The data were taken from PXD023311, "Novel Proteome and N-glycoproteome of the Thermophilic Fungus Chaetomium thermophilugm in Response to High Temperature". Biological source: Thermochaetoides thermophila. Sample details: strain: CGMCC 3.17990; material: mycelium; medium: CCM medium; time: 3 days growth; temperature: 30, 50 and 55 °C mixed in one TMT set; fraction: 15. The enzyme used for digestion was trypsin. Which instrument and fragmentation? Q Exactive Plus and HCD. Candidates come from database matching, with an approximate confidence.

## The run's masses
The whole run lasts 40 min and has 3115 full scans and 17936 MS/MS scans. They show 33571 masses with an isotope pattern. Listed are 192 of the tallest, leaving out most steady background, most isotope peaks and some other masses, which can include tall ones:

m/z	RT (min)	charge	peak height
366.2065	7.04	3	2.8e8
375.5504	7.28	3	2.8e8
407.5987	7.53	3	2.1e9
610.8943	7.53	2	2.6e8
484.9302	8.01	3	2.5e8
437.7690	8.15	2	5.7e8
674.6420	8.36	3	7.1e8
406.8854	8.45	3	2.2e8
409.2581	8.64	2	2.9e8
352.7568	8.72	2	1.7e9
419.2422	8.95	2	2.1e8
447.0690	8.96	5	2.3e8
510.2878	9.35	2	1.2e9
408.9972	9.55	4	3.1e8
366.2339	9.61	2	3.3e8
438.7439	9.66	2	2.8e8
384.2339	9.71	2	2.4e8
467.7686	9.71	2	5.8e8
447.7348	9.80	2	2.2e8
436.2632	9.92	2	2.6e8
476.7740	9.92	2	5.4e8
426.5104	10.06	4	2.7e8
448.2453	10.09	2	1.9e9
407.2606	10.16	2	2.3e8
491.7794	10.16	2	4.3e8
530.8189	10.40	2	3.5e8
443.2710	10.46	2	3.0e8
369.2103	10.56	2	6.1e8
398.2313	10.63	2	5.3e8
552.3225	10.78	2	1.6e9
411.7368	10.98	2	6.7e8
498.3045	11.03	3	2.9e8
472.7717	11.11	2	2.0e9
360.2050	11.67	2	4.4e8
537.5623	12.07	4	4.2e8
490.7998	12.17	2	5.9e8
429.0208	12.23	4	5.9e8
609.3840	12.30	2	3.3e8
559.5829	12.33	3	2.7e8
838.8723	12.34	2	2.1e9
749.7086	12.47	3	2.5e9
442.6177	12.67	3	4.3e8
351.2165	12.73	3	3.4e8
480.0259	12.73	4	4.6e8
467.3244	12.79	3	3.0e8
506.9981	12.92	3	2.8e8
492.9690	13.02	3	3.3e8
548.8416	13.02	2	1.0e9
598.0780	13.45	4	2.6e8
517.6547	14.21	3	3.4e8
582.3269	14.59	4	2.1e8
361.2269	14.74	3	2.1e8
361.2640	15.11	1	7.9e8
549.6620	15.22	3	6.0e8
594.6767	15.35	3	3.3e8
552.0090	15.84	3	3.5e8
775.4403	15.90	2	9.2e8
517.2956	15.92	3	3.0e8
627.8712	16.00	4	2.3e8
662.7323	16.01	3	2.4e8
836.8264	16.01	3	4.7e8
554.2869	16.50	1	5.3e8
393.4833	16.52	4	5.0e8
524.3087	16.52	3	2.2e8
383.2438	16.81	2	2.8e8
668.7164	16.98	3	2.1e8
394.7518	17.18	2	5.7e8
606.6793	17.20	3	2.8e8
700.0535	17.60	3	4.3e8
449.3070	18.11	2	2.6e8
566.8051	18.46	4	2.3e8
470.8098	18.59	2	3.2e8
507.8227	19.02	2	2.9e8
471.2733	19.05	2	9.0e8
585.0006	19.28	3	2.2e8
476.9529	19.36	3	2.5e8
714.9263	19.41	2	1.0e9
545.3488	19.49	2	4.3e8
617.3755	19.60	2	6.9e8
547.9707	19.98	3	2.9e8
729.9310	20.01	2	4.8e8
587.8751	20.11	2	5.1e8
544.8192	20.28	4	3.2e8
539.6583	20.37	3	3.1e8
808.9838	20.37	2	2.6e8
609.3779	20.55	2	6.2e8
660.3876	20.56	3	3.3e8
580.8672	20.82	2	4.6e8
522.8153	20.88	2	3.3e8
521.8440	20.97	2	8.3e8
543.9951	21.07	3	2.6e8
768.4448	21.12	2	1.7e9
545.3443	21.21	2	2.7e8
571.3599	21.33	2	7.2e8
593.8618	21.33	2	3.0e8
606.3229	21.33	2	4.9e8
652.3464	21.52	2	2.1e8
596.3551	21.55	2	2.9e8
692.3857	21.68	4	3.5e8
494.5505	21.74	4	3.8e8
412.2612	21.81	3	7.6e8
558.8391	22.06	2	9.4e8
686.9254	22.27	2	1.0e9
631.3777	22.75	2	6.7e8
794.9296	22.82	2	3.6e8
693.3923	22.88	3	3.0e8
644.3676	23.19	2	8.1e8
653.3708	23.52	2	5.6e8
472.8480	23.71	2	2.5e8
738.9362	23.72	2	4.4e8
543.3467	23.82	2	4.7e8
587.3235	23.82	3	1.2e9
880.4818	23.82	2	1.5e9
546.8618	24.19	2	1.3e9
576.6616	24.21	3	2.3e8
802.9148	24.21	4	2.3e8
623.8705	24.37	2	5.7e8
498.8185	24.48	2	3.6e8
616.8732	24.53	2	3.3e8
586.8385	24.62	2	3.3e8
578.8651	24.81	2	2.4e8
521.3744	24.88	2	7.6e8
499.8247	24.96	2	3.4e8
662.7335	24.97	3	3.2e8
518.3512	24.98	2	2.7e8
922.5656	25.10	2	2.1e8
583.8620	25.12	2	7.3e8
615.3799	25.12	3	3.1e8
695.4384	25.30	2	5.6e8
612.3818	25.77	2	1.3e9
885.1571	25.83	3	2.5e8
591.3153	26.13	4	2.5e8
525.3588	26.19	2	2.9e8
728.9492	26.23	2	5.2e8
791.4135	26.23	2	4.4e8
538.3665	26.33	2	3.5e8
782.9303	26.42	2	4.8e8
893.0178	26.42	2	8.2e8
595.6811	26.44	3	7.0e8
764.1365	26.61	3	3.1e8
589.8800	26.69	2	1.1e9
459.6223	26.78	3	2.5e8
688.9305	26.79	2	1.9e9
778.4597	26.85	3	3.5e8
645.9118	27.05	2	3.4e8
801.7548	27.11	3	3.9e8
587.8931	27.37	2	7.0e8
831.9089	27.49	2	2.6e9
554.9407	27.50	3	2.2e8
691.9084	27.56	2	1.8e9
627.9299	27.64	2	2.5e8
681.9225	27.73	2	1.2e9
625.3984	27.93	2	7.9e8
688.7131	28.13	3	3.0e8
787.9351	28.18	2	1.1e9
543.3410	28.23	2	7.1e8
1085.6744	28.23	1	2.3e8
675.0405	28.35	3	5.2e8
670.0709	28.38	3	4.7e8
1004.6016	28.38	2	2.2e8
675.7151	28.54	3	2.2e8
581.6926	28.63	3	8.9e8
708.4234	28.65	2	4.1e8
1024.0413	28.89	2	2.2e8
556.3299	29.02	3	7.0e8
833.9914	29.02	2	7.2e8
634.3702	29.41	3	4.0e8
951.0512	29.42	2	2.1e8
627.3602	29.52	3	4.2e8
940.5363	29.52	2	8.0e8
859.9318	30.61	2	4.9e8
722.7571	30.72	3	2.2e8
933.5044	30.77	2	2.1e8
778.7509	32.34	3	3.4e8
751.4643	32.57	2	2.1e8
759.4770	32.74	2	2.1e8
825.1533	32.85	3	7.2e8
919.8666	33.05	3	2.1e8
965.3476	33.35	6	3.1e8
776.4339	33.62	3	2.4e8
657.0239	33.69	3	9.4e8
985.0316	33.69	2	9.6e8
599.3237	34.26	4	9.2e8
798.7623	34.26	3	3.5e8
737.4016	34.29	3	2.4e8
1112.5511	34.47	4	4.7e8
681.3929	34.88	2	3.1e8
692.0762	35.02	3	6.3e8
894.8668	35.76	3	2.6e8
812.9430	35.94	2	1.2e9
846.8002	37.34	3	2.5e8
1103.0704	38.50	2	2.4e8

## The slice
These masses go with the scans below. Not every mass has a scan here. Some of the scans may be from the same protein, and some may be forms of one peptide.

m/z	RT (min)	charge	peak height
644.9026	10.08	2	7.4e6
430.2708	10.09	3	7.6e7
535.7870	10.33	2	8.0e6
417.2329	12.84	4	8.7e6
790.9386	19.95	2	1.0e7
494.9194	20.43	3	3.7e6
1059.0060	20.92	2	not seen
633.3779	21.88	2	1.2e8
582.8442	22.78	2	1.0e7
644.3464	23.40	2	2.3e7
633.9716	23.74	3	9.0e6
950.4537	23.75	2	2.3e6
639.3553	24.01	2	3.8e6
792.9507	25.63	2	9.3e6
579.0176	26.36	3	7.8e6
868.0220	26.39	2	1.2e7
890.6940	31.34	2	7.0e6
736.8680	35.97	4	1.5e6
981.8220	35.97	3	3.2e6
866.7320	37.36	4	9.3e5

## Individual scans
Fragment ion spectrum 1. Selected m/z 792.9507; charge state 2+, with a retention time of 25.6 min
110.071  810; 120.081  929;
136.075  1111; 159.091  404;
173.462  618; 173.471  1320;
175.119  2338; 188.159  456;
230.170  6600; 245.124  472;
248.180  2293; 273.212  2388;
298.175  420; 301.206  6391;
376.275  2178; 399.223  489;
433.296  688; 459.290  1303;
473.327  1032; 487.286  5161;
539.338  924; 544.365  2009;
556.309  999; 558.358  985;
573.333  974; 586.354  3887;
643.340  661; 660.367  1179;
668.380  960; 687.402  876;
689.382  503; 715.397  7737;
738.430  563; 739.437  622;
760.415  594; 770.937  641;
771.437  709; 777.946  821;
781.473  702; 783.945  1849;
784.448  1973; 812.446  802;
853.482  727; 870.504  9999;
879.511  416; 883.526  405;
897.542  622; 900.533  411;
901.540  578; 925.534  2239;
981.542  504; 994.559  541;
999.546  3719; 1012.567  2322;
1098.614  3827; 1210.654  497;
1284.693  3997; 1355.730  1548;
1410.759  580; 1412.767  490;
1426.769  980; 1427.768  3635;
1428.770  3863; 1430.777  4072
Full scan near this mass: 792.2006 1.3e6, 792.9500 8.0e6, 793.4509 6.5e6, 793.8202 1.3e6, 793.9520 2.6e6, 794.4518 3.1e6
First choice: (tmt)-AWVEPISPTLSR, probability 0.99
Source protein: ADP-ribosylation factor GTPase-activating protein (CTHT_0054320, G0SBP6, Chaetomium thermophilum)
Peak identities:
- 175.119: y1
- 573.333: y5
- 660.367: y6
- 870.504: y8
- 999.546: y9
- 1098.614: y10
- 1284.693: y11
- 301.206: b1
- 487.286: b2
- 586.354: b3
- 715.397: b4
- 812.446: b5
- 925.534: b6
- 1012.567: b7
- 1210.654: b9
- 245.124: y2-17
- 556.309: y5-17
- 643.340: y6-17
- 853.482: y8-17
- 981.542: y9-18
- 994.559: b7-18
- 273.212: a1
- 459.290: a2
- 558.358: a3
- 687.402: a4
- 897.542: a6
- 783.945: precursor-18^2
- 298.175: int PIS
- 399.223: int ISPT
- 159.091: imm(W)
- 230.170: whole tag
- 784.448: precursor-18^2 M+1

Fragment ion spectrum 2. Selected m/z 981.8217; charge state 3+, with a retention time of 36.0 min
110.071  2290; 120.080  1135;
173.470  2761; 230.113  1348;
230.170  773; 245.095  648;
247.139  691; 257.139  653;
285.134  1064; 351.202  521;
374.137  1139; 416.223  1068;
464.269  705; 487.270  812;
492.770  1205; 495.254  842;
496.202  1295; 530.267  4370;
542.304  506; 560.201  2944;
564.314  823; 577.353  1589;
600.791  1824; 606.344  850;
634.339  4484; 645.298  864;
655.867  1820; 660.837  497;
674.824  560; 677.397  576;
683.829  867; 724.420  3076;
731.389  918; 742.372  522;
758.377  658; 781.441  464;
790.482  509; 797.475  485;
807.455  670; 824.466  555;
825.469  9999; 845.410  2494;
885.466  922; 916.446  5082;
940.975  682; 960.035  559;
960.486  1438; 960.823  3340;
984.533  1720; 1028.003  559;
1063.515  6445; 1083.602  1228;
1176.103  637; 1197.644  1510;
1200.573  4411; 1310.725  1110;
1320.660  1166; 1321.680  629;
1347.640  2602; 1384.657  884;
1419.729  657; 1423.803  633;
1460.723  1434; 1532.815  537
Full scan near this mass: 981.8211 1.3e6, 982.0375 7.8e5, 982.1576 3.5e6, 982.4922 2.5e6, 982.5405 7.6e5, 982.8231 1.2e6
First choice: (tmt)-FSLFTPM(ox)EADVLFHFASLDNPSGR, probability 0.99
Source protein: Mitochondrial aspartate-glutamate transporter AGC1 (CTHT_0052990, G0SDU1, Chaetomium thermophilum)
Peak identities:
- 416.223: y4
- 530.267: y5
- 645.298: y6
- 758.377: y7
- 845.410: y8
- 916.446: y9
- 1063.515: y10
- 1200.573: y11
- 600.791: y11^2
- 1347.640: y12
- 1460.723: y13
- 464.269: b2
- 577.353: b3
- 724.420: b4
- 825.469: b5
- 1384.657: b10
- 940.975: b14^2
- 807.455: b5-18
- 1320.660: b10-64
- 1419.729: b11-64
- 1532.815: b12-64
- 797.475: a5
- 960.486: precursor-64^3
- 245.095: int PM(ox)
- 257.139: int FH-28
- 285.134: int FH
- 374.137: int PM(ox)E
- 560.201: int PM(ox)EAD
- 110.071: imm(H)
- 120.080: imm(F)
- 230.170: whole tag
- 960.823: precursor-64^3 M+1

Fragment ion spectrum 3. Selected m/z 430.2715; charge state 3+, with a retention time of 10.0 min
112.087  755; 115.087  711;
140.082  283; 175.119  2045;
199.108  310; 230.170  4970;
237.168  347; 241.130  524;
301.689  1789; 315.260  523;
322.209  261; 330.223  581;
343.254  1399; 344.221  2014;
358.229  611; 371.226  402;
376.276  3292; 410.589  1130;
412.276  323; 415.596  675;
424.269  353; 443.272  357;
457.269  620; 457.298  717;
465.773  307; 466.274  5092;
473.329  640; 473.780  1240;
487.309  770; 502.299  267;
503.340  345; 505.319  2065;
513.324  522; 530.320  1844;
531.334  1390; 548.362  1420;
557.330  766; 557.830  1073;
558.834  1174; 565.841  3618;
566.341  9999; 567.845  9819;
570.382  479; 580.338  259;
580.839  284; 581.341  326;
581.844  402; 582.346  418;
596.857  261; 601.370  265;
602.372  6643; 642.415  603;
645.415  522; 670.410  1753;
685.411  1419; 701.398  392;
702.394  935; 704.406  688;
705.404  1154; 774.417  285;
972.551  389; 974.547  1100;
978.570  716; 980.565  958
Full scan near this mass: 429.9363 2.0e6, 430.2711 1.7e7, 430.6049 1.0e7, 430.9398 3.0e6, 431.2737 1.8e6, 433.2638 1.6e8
First choice: (tmt)-LSTRPEK(tmt), probability 0.95
Source protein: threonine--tRNA ligase (CTHT_0048800, G0SB41, Chaetomium thermophilum)
Peak identities:
- 376.276: y1
- 505.319: y2
- 602.372: y3
- 301.689: y3^2
- 473.780: y6^2
- 343.254: b1
- 531.334: b3
- 344.221: b4^2
- 457.269: b6^2
- 487.309: y2-18
- 371.226: y4-17^2
- 412.276: b2-18
- 513.324: b3-18
- 670.410: b4-17
- 315.260: a1
- 503.340: a3
- 424.269: precursor-18^3
- 112.087: imm(R-17)
- 230.170: whole tag

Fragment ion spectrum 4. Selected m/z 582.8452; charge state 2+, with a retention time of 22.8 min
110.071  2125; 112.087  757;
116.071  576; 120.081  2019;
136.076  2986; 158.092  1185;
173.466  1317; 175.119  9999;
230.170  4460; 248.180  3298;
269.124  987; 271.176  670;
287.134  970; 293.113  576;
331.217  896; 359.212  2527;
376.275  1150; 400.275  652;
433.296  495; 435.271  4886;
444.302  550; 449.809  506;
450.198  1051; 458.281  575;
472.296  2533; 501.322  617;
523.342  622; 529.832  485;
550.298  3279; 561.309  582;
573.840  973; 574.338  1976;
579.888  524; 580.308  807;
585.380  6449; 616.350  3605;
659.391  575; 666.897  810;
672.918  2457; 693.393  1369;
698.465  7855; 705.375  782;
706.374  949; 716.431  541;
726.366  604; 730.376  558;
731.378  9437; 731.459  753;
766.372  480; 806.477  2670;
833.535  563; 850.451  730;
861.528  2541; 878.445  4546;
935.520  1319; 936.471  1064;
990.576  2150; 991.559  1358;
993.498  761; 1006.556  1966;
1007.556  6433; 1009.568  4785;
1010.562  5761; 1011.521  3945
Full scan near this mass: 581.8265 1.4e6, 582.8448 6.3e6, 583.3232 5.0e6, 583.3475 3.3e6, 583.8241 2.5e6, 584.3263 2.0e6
First choice: (tmt)-EILLYER, probability 0.99
Source protein: ADP-ribosylation factor GTPase-activating protein (CTHT_0054320, G0SBP6, Chaetomium thermophilum)
Peak identities:
- 175.119: y1
- 580.308: y4
- 693.393: y5
- 806.477: y6
- 359.212: b1
- 472.296: b2
- 585.380: b3
- 698.465: b4
- 861.528: b5
- 990.576: b6
- 158.092: y1-17
- 287.134: y2-17
- 450.198: y3-17
- 331.217: a1
- 444.302: a2
- 833.535: a5
- 573.840: precursor-18^2
- 112.087: imm(R-17)
- 136.076: imm(Y)
- 230.170: whole tag
Looks chimeric with: (tmt)-GLTDDFIR (2+, m/z 583.32): b2 400.275, y3 435.271, b3 501.322, y4 550.298, b4 616.350, b5 731.378, y6 766.372, b6 878.445

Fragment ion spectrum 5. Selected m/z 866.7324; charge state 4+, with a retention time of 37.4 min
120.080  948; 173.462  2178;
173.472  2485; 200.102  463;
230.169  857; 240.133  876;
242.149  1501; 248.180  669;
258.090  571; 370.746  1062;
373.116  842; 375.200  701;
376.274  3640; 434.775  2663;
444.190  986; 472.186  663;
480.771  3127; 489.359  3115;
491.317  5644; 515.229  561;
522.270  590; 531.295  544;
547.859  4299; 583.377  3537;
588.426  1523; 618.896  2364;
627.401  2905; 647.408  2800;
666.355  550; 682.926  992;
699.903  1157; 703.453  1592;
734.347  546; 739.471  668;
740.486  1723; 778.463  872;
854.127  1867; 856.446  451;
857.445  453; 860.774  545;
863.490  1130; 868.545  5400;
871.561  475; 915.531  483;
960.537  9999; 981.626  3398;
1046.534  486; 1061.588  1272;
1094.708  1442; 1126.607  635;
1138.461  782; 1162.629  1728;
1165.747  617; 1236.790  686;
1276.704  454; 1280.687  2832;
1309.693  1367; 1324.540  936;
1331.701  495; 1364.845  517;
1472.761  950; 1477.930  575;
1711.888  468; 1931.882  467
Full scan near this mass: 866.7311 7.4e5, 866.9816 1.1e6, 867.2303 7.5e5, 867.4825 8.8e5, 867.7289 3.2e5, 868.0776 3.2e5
First choice: (tmt)-QLGVLQLLAAGAIAGM(ox)PAAYFTTPC(cam)DVIK(tmt), probability 0.98
Source protein: Mitochondrial aspartate-glutamate transporter AGC1 (CTHT_0052990, G0SDU1, Chaetomium thermophilum)
Peak identities:
- 376.274: y1
- 489.359: y2
- 588.426: y3
- 703.453: y4
- 863.490: y5
- 960.537: y6
- 480.771: y6^2
- 1061.588: y7
- 531.295: y7^2
- 1162.629: y8
- 1309.693: y9
- 1472.761: y10
- 1711.888: y13
- 856.446: y13^2
- 627.401: b4
- 740.486: b5
- 868.545: b6
- 981.626: b7
- 1094.708: b8
- 1165.747: b9
- 1236.790: b10
- 1364.845: b12
- 1477.930: b13
- 200.102: int AAG
- 240.133: int PAA
- 242.149: int LQ
- 258.090: int PC(cam)
- 373.116: int PC(cam)D
- 472.186: int PC(cam)DV
- 120.080: imm(F)
- 230.169: whole tag

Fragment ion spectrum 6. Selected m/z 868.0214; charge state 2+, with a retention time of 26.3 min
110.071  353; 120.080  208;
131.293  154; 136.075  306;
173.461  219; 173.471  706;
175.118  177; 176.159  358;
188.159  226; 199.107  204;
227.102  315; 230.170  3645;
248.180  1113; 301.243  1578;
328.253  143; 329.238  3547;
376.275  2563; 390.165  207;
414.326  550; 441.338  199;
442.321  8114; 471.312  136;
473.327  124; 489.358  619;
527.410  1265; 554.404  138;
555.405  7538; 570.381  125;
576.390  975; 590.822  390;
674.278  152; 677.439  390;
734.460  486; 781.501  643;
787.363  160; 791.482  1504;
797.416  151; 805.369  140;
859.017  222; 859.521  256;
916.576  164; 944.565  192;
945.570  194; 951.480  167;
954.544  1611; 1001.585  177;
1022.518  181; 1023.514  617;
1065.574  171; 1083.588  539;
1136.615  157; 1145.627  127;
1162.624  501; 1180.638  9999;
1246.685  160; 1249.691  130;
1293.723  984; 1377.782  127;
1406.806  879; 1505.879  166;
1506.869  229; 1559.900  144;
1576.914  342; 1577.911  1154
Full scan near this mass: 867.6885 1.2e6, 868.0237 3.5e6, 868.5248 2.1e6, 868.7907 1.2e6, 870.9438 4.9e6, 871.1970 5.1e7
First choice: (tmt)-VLIPQ(deam)YGGTSIK(tmt), probability 0.99
Source protein: Putative mitochondrial 10 kDa heat shock protein (CTHT_0031390, G0S4L1, Chaetomium thermophilum)
Peak identities:
- 376.275: y1
- 489.358: y2
- 576.390: y3
- 677.439: y4
- 734.460: y5
- 791.482: y6
- 954.544: y7
- 1083.588: y8
- 1180.638: y9
- 590.822: y9^2
- 1293.723: y10
- 1406.806: y11
- 329.238: b1
- 442.321: b2
- 555.405: b3
- 781.501: b5
- 944.565: b6
- 1001.585: b7
- 1246.685: b10
- 1065.574: y8-18
- 1162.624: y9-18
- 301.243: a1
- 414.326: a2
- 527.410: a3
- 859.017: precursor-18^2
- 199.107: int PQ(deam)-28
- 227.102: int PQ(deam)
- 390.165: int PQ(deam)Y
- 136.075: imm(Y)
- 230.170: whole tag
- 859.521: precursor-18^2 M+1
- 945.570: b6 M+1

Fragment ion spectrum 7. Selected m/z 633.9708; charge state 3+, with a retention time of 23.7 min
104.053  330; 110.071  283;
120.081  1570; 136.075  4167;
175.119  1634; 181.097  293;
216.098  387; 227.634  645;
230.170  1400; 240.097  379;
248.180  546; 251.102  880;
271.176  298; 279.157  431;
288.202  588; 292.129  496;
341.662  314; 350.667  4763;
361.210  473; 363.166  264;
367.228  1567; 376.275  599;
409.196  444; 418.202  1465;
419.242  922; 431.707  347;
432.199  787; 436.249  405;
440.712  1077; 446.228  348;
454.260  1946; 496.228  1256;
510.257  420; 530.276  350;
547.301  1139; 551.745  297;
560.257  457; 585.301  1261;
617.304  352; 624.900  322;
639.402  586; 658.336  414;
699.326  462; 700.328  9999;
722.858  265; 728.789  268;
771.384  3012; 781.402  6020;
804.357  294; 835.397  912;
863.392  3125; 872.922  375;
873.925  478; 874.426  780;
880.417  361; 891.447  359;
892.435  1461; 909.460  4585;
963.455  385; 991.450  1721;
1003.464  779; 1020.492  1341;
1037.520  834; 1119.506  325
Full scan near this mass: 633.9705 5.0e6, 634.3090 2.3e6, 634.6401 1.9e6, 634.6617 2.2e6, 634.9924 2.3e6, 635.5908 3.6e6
First choice: (tmt)-HSMDYQQFSQMLR, probability 0.99
Source protein: Mitochondrial aspartate-glutamate transporter AGC1 (CTHT_0052990, G0SDU1, Chaetomium thermophilum)
Peak identities:
- 175.119: y1
- 288.202: y2
- 419.242: y3
- 547.301: y4
- 781.402: y6
- 909.460: y7
- 1037.520: y8
- 367.228: b1
- 454.260: b2
- 227.634: b2^2
- 585.301: b3
- 700.328: b4
- 350.667: b4^2
- 863.392: b5
- 432.199: b5^2
- 991.450: b6
- 496.228: b6^2
- 1119.506: b7
- 560.257: b7^2
- 271.176: y2-17
- 530.276: y4-17
- 617.304: y5-17
- 891.447: y7-18
- 892.435: y7-17
- 446.228: y7-18^2
- 1020.492: y8-17
- 510.257: y8-18^2
- 436.249: b2-18
- 341.662: b4-18^2
- 551.745: b7-17^2
- 835.397: a5
- 963.455: a6
- 216.098: int SQ
- 292.129: int YQ
- 363.166: int QFS
- 104.053: imm(M)
- 110.071: imm(H)
- 120.081: imm(F)
- 136.075: imm(Y)
- 230.170: whole tag

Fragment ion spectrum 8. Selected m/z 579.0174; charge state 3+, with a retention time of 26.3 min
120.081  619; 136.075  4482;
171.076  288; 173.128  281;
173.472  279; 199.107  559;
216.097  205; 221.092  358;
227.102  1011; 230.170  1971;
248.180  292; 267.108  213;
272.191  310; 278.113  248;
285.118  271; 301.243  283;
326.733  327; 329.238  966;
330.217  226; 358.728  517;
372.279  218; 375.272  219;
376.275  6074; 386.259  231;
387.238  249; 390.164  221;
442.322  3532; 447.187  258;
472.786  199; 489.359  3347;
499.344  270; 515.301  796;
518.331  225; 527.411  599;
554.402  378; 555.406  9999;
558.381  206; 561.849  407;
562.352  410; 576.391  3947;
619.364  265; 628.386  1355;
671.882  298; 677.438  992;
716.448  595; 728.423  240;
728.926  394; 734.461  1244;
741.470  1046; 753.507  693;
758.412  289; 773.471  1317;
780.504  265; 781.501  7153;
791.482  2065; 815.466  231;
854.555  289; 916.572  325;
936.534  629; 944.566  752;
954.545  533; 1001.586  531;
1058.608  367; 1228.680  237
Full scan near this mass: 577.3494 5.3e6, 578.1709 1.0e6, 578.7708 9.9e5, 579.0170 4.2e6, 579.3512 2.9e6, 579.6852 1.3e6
Same neutral mass as scan 6, in a different charge state and at about the same time. Shared peaks include that scan's b7, y1, y2, y3, y4, y5, y6 and y7.
First choice: (tmt)-VLIPQ(deam)YGGTSIK(tmt), probability 0.99
Source protein: Putative mitochondrial 10 kDa heat shock protein (CTHT_0031390, G0S4L1, Chaetomium thermophilum)
Peak identities:
- 376.275: y1
- 489.359: y2
- 576.391: y3
- 677.438: y4
- 734.461: y5
- 791.482: y6
- 954.545: y7
- 329.238: b1
- 442.322: b2
- 555.406: b3
- 781.501: b5
- 944.566: b6
- 1001.586: b7
- 1058.608: b8
- 558.381: y3-18
- 330.217: y4-18^2
- 716.448: y5-18
- 358.728: y5-18^2
- 773.471: y6-18
- 387.238: y6-18^2
- 936.534: y7-18
- 1228.680: b10-18
- 301.243: a1
- 527.411: a3
- 753.507: a5
- 916.572: a6
- 199.107: int PQ(deam)-28
- 216.097: int GGT
- 221.092: int YG
- 227.102: int PQ(deam)
- 278.113: int YGG
- 390.164: int PQ(deam)Y
- 447.187: int PQ(deam)YG
- 136.075: imm(Y)
- 230.170: whole tag

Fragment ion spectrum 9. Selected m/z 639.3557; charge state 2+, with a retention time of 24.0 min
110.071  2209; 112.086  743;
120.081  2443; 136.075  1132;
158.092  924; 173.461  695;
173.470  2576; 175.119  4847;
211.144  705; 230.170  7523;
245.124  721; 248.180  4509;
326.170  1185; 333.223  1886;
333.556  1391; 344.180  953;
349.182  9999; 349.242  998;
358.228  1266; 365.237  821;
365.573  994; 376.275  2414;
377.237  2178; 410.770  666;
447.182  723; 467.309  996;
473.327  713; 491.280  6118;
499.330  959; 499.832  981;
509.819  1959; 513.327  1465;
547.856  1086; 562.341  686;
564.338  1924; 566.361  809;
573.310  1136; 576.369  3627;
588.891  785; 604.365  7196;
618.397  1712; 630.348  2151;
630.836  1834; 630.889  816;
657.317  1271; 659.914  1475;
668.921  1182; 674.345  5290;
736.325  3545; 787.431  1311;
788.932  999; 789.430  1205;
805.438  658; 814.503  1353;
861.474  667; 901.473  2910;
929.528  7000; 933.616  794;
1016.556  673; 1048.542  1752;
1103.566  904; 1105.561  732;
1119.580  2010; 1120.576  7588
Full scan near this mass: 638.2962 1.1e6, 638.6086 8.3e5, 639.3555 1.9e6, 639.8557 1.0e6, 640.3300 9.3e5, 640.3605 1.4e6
First choice: (tmt)-FNIPLDSSR, probability 0.99
Source protein: GDP-Man:Man(3)GlcNAc(2)-PP-Dol alpha-1,2-mannosyltransferase (CTHT_0015870, G0S238, Chaetomium thermophilum)
Peak identities:
- 175.119: y1
- 349.182: y3
- 674.345: y6
- 787.431: y7
- 901.473: y8
- 377.237: b1
- 491.280: b2
- 604.365: b3
- 814.503: b5
- 929.528: b6
- 1016.556: b7
- 158.092: y1-17
- 245.124: y2-17
- 447.182: y4-17
- 657.317: y6-17
- 349.242: a1
- 576.369: a3
- 630.348: precursor-18^2
- 630.836: precursor-17^2
- 211.144: int IP
- 326.170: int PLD
- 112.086: imm(R-17)
- 120.081: imm(F)
- 230.170: whole tag

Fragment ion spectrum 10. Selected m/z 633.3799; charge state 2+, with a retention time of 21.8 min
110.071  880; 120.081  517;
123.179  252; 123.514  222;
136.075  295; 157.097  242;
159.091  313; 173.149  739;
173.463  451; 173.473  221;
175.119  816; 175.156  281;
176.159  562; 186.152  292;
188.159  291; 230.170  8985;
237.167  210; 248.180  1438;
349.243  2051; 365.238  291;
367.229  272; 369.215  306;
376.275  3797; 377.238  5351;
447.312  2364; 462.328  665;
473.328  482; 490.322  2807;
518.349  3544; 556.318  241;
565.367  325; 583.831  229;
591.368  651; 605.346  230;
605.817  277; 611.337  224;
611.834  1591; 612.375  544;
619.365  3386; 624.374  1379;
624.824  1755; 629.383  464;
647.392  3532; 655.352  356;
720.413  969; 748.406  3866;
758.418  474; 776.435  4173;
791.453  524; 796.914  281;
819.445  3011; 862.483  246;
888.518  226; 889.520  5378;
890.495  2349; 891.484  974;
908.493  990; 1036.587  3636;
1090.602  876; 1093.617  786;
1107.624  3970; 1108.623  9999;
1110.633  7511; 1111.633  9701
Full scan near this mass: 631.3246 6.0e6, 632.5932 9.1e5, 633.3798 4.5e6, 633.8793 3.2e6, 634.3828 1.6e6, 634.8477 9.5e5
First choice: (tmt)-FLEEAAK(tmt), probability 0.99
Source protein: threonine--tRNA ligase (CTHT_0048800, G0SB41, Chaetomium thermophilum)
Peak identities:
- 376.275: y1
- 447.312: y2
- 518.349: y3
- 647.392: y4
- 776.435: y5
- 889.520: y6
- 377.238: b1
- 490.322: b2
- 619.365: b3
- 748.406: b4
- 819.445: b5
- 629.383: y4-18
- 758.418: y5-18
- 349.243: a1
- 462.328: a2
- 591.368: a3
- 720.413: a4
- 791.453: a5
- 624.374: precursor-18^2
- 120.081: imm(F)
- 230.170: whole tag

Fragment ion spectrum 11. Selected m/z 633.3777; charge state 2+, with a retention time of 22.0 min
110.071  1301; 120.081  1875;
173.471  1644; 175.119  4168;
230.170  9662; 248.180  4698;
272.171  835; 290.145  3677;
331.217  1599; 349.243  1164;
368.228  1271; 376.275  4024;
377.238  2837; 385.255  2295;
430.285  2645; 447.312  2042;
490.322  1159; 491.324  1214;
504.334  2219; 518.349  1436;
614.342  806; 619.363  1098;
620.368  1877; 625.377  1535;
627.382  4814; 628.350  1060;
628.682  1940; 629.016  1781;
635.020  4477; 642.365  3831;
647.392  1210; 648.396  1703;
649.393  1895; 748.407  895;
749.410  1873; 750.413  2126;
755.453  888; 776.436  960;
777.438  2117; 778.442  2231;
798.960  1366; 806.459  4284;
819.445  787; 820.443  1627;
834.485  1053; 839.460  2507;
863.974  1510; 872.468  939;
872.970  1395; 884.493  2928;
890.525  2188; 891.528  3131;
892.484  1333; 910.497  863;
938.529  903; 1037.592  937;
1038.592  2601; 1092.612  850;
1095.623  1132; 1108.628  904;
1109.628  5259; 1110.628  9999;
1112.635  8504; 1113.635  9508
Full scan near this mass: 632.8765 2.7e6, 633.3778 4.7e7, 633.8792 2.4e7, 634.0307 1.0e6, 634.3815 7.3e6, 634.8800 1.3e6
The same precursor as scan 10 and at about the same time. The peaks in common include that scan's b3, b4, b5, y1, y2, y3, y4 and y5.
First choice: (tmt)-FLEEAAK(tmt), probability 0.90
Source protein: threonine--tRNA ligase (CTHT_0048800, G0SB41, Chaetomium thermophilum)
Peak identities:
- 376.275: y1
- 447.312: y2
- 518.349: y3
- 647.392: y4
- 776.436: y5
- 377.238: b1
- 490.322: b2
- 619.363: b3
- 748.407: b4
- 819.445: b5
- 430.285: y2-17
- 872.468: b6-18
- 349.243: a1
- 120.081: imm(F)
- 230.170: whole tag

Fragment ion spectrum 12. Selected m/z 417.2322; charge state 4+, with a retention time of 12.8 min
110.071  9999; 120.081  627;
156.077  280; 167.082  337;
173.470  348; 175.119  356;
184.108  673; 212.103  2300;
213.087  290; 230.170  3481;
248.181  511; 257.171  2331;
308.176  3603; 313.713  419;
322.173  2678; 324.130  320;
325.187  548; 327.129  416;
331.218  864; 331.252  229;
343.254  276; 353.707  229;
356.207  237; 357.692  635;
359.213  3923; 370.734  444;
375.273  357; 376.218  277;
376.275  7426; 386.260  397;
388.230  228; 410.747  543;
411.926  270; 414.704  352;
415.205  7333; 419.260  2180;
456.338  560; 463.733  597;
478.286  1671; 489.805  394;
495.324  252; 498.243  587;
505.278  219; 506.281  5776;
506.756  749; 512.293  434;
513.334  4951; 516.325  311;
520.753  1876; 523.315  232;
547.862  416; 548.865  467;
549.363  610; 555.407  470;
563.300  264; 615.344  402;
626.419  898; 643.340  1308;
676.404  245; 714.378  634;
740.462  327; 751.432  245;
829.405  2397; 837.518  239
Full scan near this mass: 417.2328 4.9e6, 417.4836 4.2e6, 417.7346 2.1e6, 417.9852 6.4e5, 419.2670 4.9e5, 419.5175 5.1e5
First choice: (tmt)-EFHADPNLHK(tmt), probability 0.99
Source protein: ADP-ribosylation factor GTPase-activating protein (CTHT_0054320, G0SBP6, Chaetomium thermophilum)
Peak identities:
- 376.275: y1
- 513.334: y2
- 257.171: y2^2
- 626.419: y3
- 313.713: y3^2
- 740.462: y4
- 370.734: y4^2
- 837.518: y5
- 419.260: y5^2
- 512.293: y7^2
- 359.213: b1
- 506.281: b2
- 643.340: b3
- 322.173: b3^2
- 714.378: b4
- 357.692: b4^2
- 829.405: b5
- 415.205: b5^2
- 463.733: b6^2
- 520.753: b7^2
- 495.324: y2-18
- 410.747: y5-17^2
- 331.218: a1
- 478.286: a2
- 615.344: a3
- 184.108: int PN-28
- 212.103: int PN
- 213.087: int DP
- 324.130: int HAD
- 325.187: int PNL
- 327.129: int DPN
- 110.071: imm(H)
- 120.081: imm(F)
- 230.170: whole tag

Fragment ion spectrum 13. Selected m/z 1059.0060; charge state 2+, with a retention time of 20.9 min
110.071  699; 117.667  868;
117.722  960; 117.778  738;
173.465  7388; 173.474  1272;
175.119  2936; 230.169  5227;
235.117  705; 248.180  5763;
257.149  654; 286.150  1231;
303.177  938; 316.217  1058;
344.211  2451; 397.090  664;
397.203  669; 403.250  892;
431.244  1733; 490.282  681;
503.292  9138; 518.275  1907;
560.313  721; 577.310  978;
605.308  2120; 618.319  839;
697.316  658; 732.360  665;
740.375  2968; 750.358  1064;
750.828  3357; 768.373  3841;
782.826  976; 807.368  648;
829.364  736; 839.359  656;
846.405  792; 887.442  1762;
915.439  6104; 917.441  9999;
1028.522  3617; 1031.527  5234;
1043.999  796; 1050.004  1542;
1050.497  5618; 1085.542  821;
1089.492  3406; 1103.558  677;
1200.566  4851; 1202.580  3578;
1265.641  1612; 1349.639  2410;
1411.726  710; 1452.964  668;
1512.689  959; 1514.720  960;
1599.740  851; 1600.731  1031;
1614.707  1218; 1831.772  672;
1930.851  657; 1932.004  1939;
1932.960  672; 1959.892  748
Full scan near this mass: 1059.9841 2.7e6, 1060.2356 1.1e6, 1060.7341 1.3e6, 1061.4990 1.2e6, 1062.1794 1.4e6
First choice: (tmt)-NSSSYFLGDANNDSLQR, probability 0.99
Source protein: threonine--tRNA ligase (CTHT_0048800, G0SB41, Chaetomium thermophilum)
Peak identities:
- 175.119: y1
- 303.177: y2
- 503.292: y4
- 618.319: y5
- 732.360: y6
- 846.405: y7
- 917.441: y8
- 1089.492: y10
- 1202.580: y11
- 1349.639: y12
- 1599.740: y14
- 344.211: b1
- 431.244: b2
- 518.275: b3
- 605.308: b4
- 768.373: b5
- 915.439: b6
- 1028.522: b7
- 1085.542: b8
- 1200.566: b9
- 1614.707: b13
- 286.150: y2-17
- 750.358: b5-18
- 316.217: a1
- 403.250: a2
- 490.282: a3
- 577.310: a4
- 740.375: a5
- 887.442: a6
- 1050.004: precursor-18^2
- 1050.497: precursor-17^2
- 230.169: whole tag
- 1600.731: y14 M+1

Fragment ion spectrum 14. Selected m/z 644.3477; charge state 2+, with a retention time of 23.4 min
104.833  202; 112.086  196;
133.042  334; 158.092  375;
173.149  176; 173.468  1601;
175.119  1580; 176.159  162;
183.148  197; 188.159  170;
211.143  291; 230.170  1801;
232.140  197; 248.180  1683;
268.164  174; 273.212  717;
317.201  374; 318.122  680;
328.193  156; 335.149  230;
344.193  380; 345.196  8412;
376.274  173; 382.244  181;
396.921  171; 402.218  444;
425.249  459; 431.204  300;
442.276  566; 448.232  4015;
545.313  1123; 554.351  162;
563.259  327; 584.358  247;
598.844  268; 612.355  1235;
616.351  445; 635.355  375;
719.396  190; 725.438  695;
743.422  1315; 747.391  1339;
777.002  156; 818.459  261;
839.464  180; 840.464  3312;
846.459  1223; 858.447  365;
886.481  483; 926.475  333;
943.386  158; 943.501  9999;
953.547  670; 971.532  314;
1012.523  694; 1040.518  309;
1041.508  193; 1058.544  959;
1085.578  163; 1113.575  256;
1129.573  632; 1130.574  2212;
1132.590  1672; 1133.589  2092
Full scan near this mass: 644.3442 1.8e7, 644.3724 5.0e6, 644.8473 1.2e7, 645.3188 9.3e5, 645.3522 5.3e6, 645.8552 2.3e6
First choice: (tmt)-N(deam)GPLIDLC(cam)R, probability 0.99
Source protein: threonine--tRNA ligase (CTHT_0048800, G0SB41, Chaetomium thermophilum)
Peak identities:
- 175.119: y1
- 335.149: y2
- 448.232: y3
- 563.259: y4
- 886.481: y7
- 943.501: y8
- 345.196: b1
- 402.218: b2
- 612.355: b4
- 725.438: b5
- 840.464: b6
- 953.547: b7
- 1113.575: b8
- 158.092: y1-17
- 318.122: y2-17
- 431.204: y3-17
- 926.475: y8-17
- 317.201: a1
- 584.358: a4
- 1085.578: a8
- 183.148: int PL-28
- 211.143: int PL
- 268.164: int GPL
- 112.086: imm(R-17)
- 133.042: imm(C(cam))
- 230.170: whole tag

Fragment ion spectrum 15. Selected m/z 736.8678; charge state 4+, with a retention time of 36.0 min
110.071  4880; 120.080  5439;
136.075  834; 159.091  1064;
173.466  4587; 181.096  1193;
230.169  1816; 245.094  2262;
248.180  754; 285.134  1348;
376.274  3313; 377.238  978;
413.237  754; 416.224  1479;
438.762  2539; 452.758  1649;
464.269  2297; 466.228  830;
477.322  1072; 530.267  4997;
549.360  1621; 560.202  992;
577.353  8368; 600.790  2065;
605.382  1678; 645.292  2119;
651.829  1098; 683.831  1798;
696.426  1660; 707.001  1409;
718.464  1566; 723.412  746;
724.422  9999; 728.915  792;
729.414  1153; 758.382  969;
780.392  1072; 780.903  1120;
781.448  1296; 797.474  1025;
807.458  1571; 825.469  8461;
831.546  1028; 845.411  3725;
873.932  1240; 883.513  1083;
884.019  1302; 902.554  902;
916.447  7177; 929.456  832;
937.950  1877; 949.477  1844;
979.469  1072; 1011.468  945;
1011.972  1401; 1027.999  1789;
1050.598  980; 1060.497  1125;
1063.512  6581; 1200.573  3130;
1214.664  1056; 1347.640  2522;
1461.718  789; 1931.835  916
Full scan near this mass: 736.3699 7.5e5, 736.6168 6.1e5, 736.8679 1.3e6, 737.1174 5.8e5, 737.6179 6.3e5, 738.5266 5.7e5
First choice: (tmt)-FSLFTPM(ox)EADVLFHFASLDNPSGR with an M+1 precursor, probability 0.99
Source protein: Mitochondrial aspartate-glutamate transporter AGC1 (CTHT_0052990, G0SDU1, Chaetomium thermophilum)
Peak identities:
- 416.224: y4
- 530.267: y5
- 645.292: y6
- 758.382: y7
- 845.411: y8
- 916.447: y9
- 1063.512: y10
- 1200.573: y11
- 600.790: y11^2
- 1347.640: y12
- 937.950: y17^2
- 1011.468: y18^2
- 707.001: y19^3
- 377.238: b1
- 464.269: b2
- 577.353: b3
- 724.422: b4
- 825.469: b5
- 979.469: y18-64^2
- 807.458: b5-18
- 549.360: a3
- 696.426: a4
- 797.474: a5
- 245.094: int PM(ox)
- 285.134: int FH
- 560.202: int PM(ox)EAD
- 110.071: imm(H)
- 120.080: imm(F)
- 230.169: whole tag
- 1011.972: y18^2 M+1

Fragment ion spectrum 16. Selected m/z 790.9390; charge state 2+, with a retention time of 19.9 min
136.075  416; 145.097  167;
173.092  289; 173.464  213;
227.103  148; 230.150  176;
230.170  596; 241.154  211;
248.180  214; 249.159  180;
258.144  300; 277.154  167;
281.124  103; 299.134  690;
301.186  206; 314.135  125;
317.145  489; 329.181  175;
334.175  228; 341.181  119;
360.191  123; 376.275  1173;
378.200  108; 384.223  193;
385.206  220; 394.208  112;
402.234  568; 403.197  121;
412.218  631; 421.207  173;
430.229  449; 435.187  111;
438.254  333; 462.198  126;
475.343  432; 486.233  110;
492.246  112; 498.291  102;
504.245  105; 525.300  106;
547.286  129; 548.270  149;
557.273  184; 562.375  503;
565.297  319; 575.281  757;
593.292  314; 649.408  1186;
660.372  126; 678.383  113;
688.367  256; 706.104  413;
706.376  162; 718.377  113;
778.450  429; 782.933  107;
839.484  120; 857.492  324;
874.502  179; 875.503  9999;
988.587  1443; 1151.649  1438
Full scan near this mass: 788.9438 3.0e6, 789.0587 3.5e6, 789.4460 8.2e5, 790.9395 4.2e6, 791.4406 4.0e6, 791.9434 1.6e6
First choice: TASGIYLPESSVK(tmt), probability 0.99
Source protein: Putative mitochondrial 10 kDa heat shock protein (CTHT_0031390, G0S4L1, Chaetomium thermophilum)
Peak identities:
- 376.275: y1
- 475.343: y2
- 562.375: y3
- 649.408: y4
- 778.450: y5
- 875.503: y6
- 438.254: y6^2
- 988.587: y7
- 1151.649: y8
- 173.092: b2
- 317.145: b4
- 430.229: b5
- 593.292: b6
- 706.376: b7
- 857.492: y6-18
- 299.134: b4-18
- 412.218: b5-18
- 575.281: b6-18
- 688.367: b7-18
- 145.097: a2
- 402.234: a5
- 565.297: a6
- 678.383: a7
- 227.103: int PE
- 249.159: int IY-28
- 258.144: int SGI
- 277.154: int IY
- 314.135: int PES
- 329.181: int ASGI
- 334.175: int GIY
- 421.207: int SGIY
- 136.075: imm(Y)
- 230.170: whole tag

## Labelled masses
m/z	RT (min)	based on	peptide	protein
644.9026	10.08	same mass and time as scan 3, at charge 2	(tmt)-LSTRPEK(tmt)	threonine--tRNA ligase (G0SB41)
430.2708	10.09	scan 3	(tmt)-LSTRPEK(tmt)	threonine--tRNA ligase (G0SB41)
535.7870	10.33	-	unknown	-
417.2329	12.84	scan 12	(tmt)-EFHADPNLHK(tmt)	ADP-ribosylation factor GTPase-activating protein (G0SBP6)
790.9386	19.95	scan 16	TASGIYLPESSVK(tmt)	Putative mitochondrial 10 kDa heat shock protein (G0S4L1)
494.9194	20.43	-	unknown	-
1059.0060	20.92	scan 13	(tmt)-NSSSYFLGDANNDSLQR	threonine--tRNA ligase (G0SB41)
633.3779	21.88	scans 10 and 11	(tmt)-FLEEAAK(tmt)	threonine--tRNA ligase (G0SB41)
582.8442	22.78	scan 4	(tmt)-EILLYER	ADP-ribosylation factor GTPase-activating protein (G0SBP6)
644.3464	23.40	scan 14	(tmt)-N(deam)GPLIDLC(cam)R	threonine--tRNA ligase (G0SB41)
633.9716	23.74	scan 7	(tmt)-HSMDYQQFSQMLR	Mitochondrial aspartate-glutamate transporter AGC1 (G0SDU1)
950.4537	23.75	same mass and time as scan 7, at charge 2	(tmt)-HSMDYQQFSQMLR	Mitochondrial aspartate-glutamate transporter AGC1 (G0SDU1)
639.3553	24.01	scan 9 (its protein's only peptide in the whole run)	(tmt)-FNIPLDSSR	GDP-Man:Man(3)GlcNAc(2)-PP-Dol alpha-1,2-mannosyltransferase (G0S238) (rests on one peptide)
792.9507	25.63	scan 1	(tmt)-AWVEPISPTLSR	ADP-ribosylation factor GTPase-activating protein (G0SBP6)
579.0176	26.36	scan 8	(tmt)-VLIPQ(deam)YGGTSIK(tmt)	Putative mitochondrial 10 kDa heat shock protein (G0S4L1)
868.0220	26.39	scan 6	(tmt)-VLIPQ(deam)YGGTSIK(tmt)	Putative mitochondrial 10 kDa heat shock protein (G0S4L1)
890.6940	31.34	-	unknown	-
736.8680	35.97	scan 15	(tmt)-FSLFTPM(ox)EADVLFHFASLDNPSGR with an M+1 precursor	Mitochondrial aspartate-glutamate transporter AGC1 (G0SDU1)
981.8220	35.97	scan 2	(tmt)-FSLFTPM(ox)EADVLFHFASLDNPSGR	Mitochondrial aspartate-glutamate transporter AGC1 (G0SDU1)
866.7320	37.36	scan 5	(tmt)-QLGVLQLLAAGAIAGM(ox)PAAYFTTPC(cam)DVIK(tmt)	Mitochondrial aspartate-glutamate transporter AGC1 (G0SDU1)

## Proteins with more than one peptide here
- Scans 1, 4 and 12: 3 peptides of ADP-ribosylation factor GTPase-activating protein (CTHT_0054320, G0SBP6, Chaetomium thermophilum). These scans cover residues 86-95, 319-325 and 859-870 of its 1058 residues.
- Scans 2, 5, 7 and 15: 3 peptides of Mitochondrial aspartate-glutamate transporter AGC1 (CTHT_0052990, G0SDU1, Chaetomium thermophilum). These scans cover residues 160-172, 280-303 and 537-565 of its 698 residues.
- Scans 3, 10, 11, 13 and 14: 4 peptides of threonine--tRNA ligase (CTHT_0048800, G0SB41, Chaetomium thermophilum). These scans cover residues 246-254, 272-288, 306-312 and 490-496 of its 788 residues.
- Scans 6, 8 and 16: 2 peptides of Putative mitochondrial 10 kDa heat shock protein (CTHT_0031390, G0S4L1, Chaetomium thermophilum). These scans cover residues 30-42 and 74-85 of its 105 residues.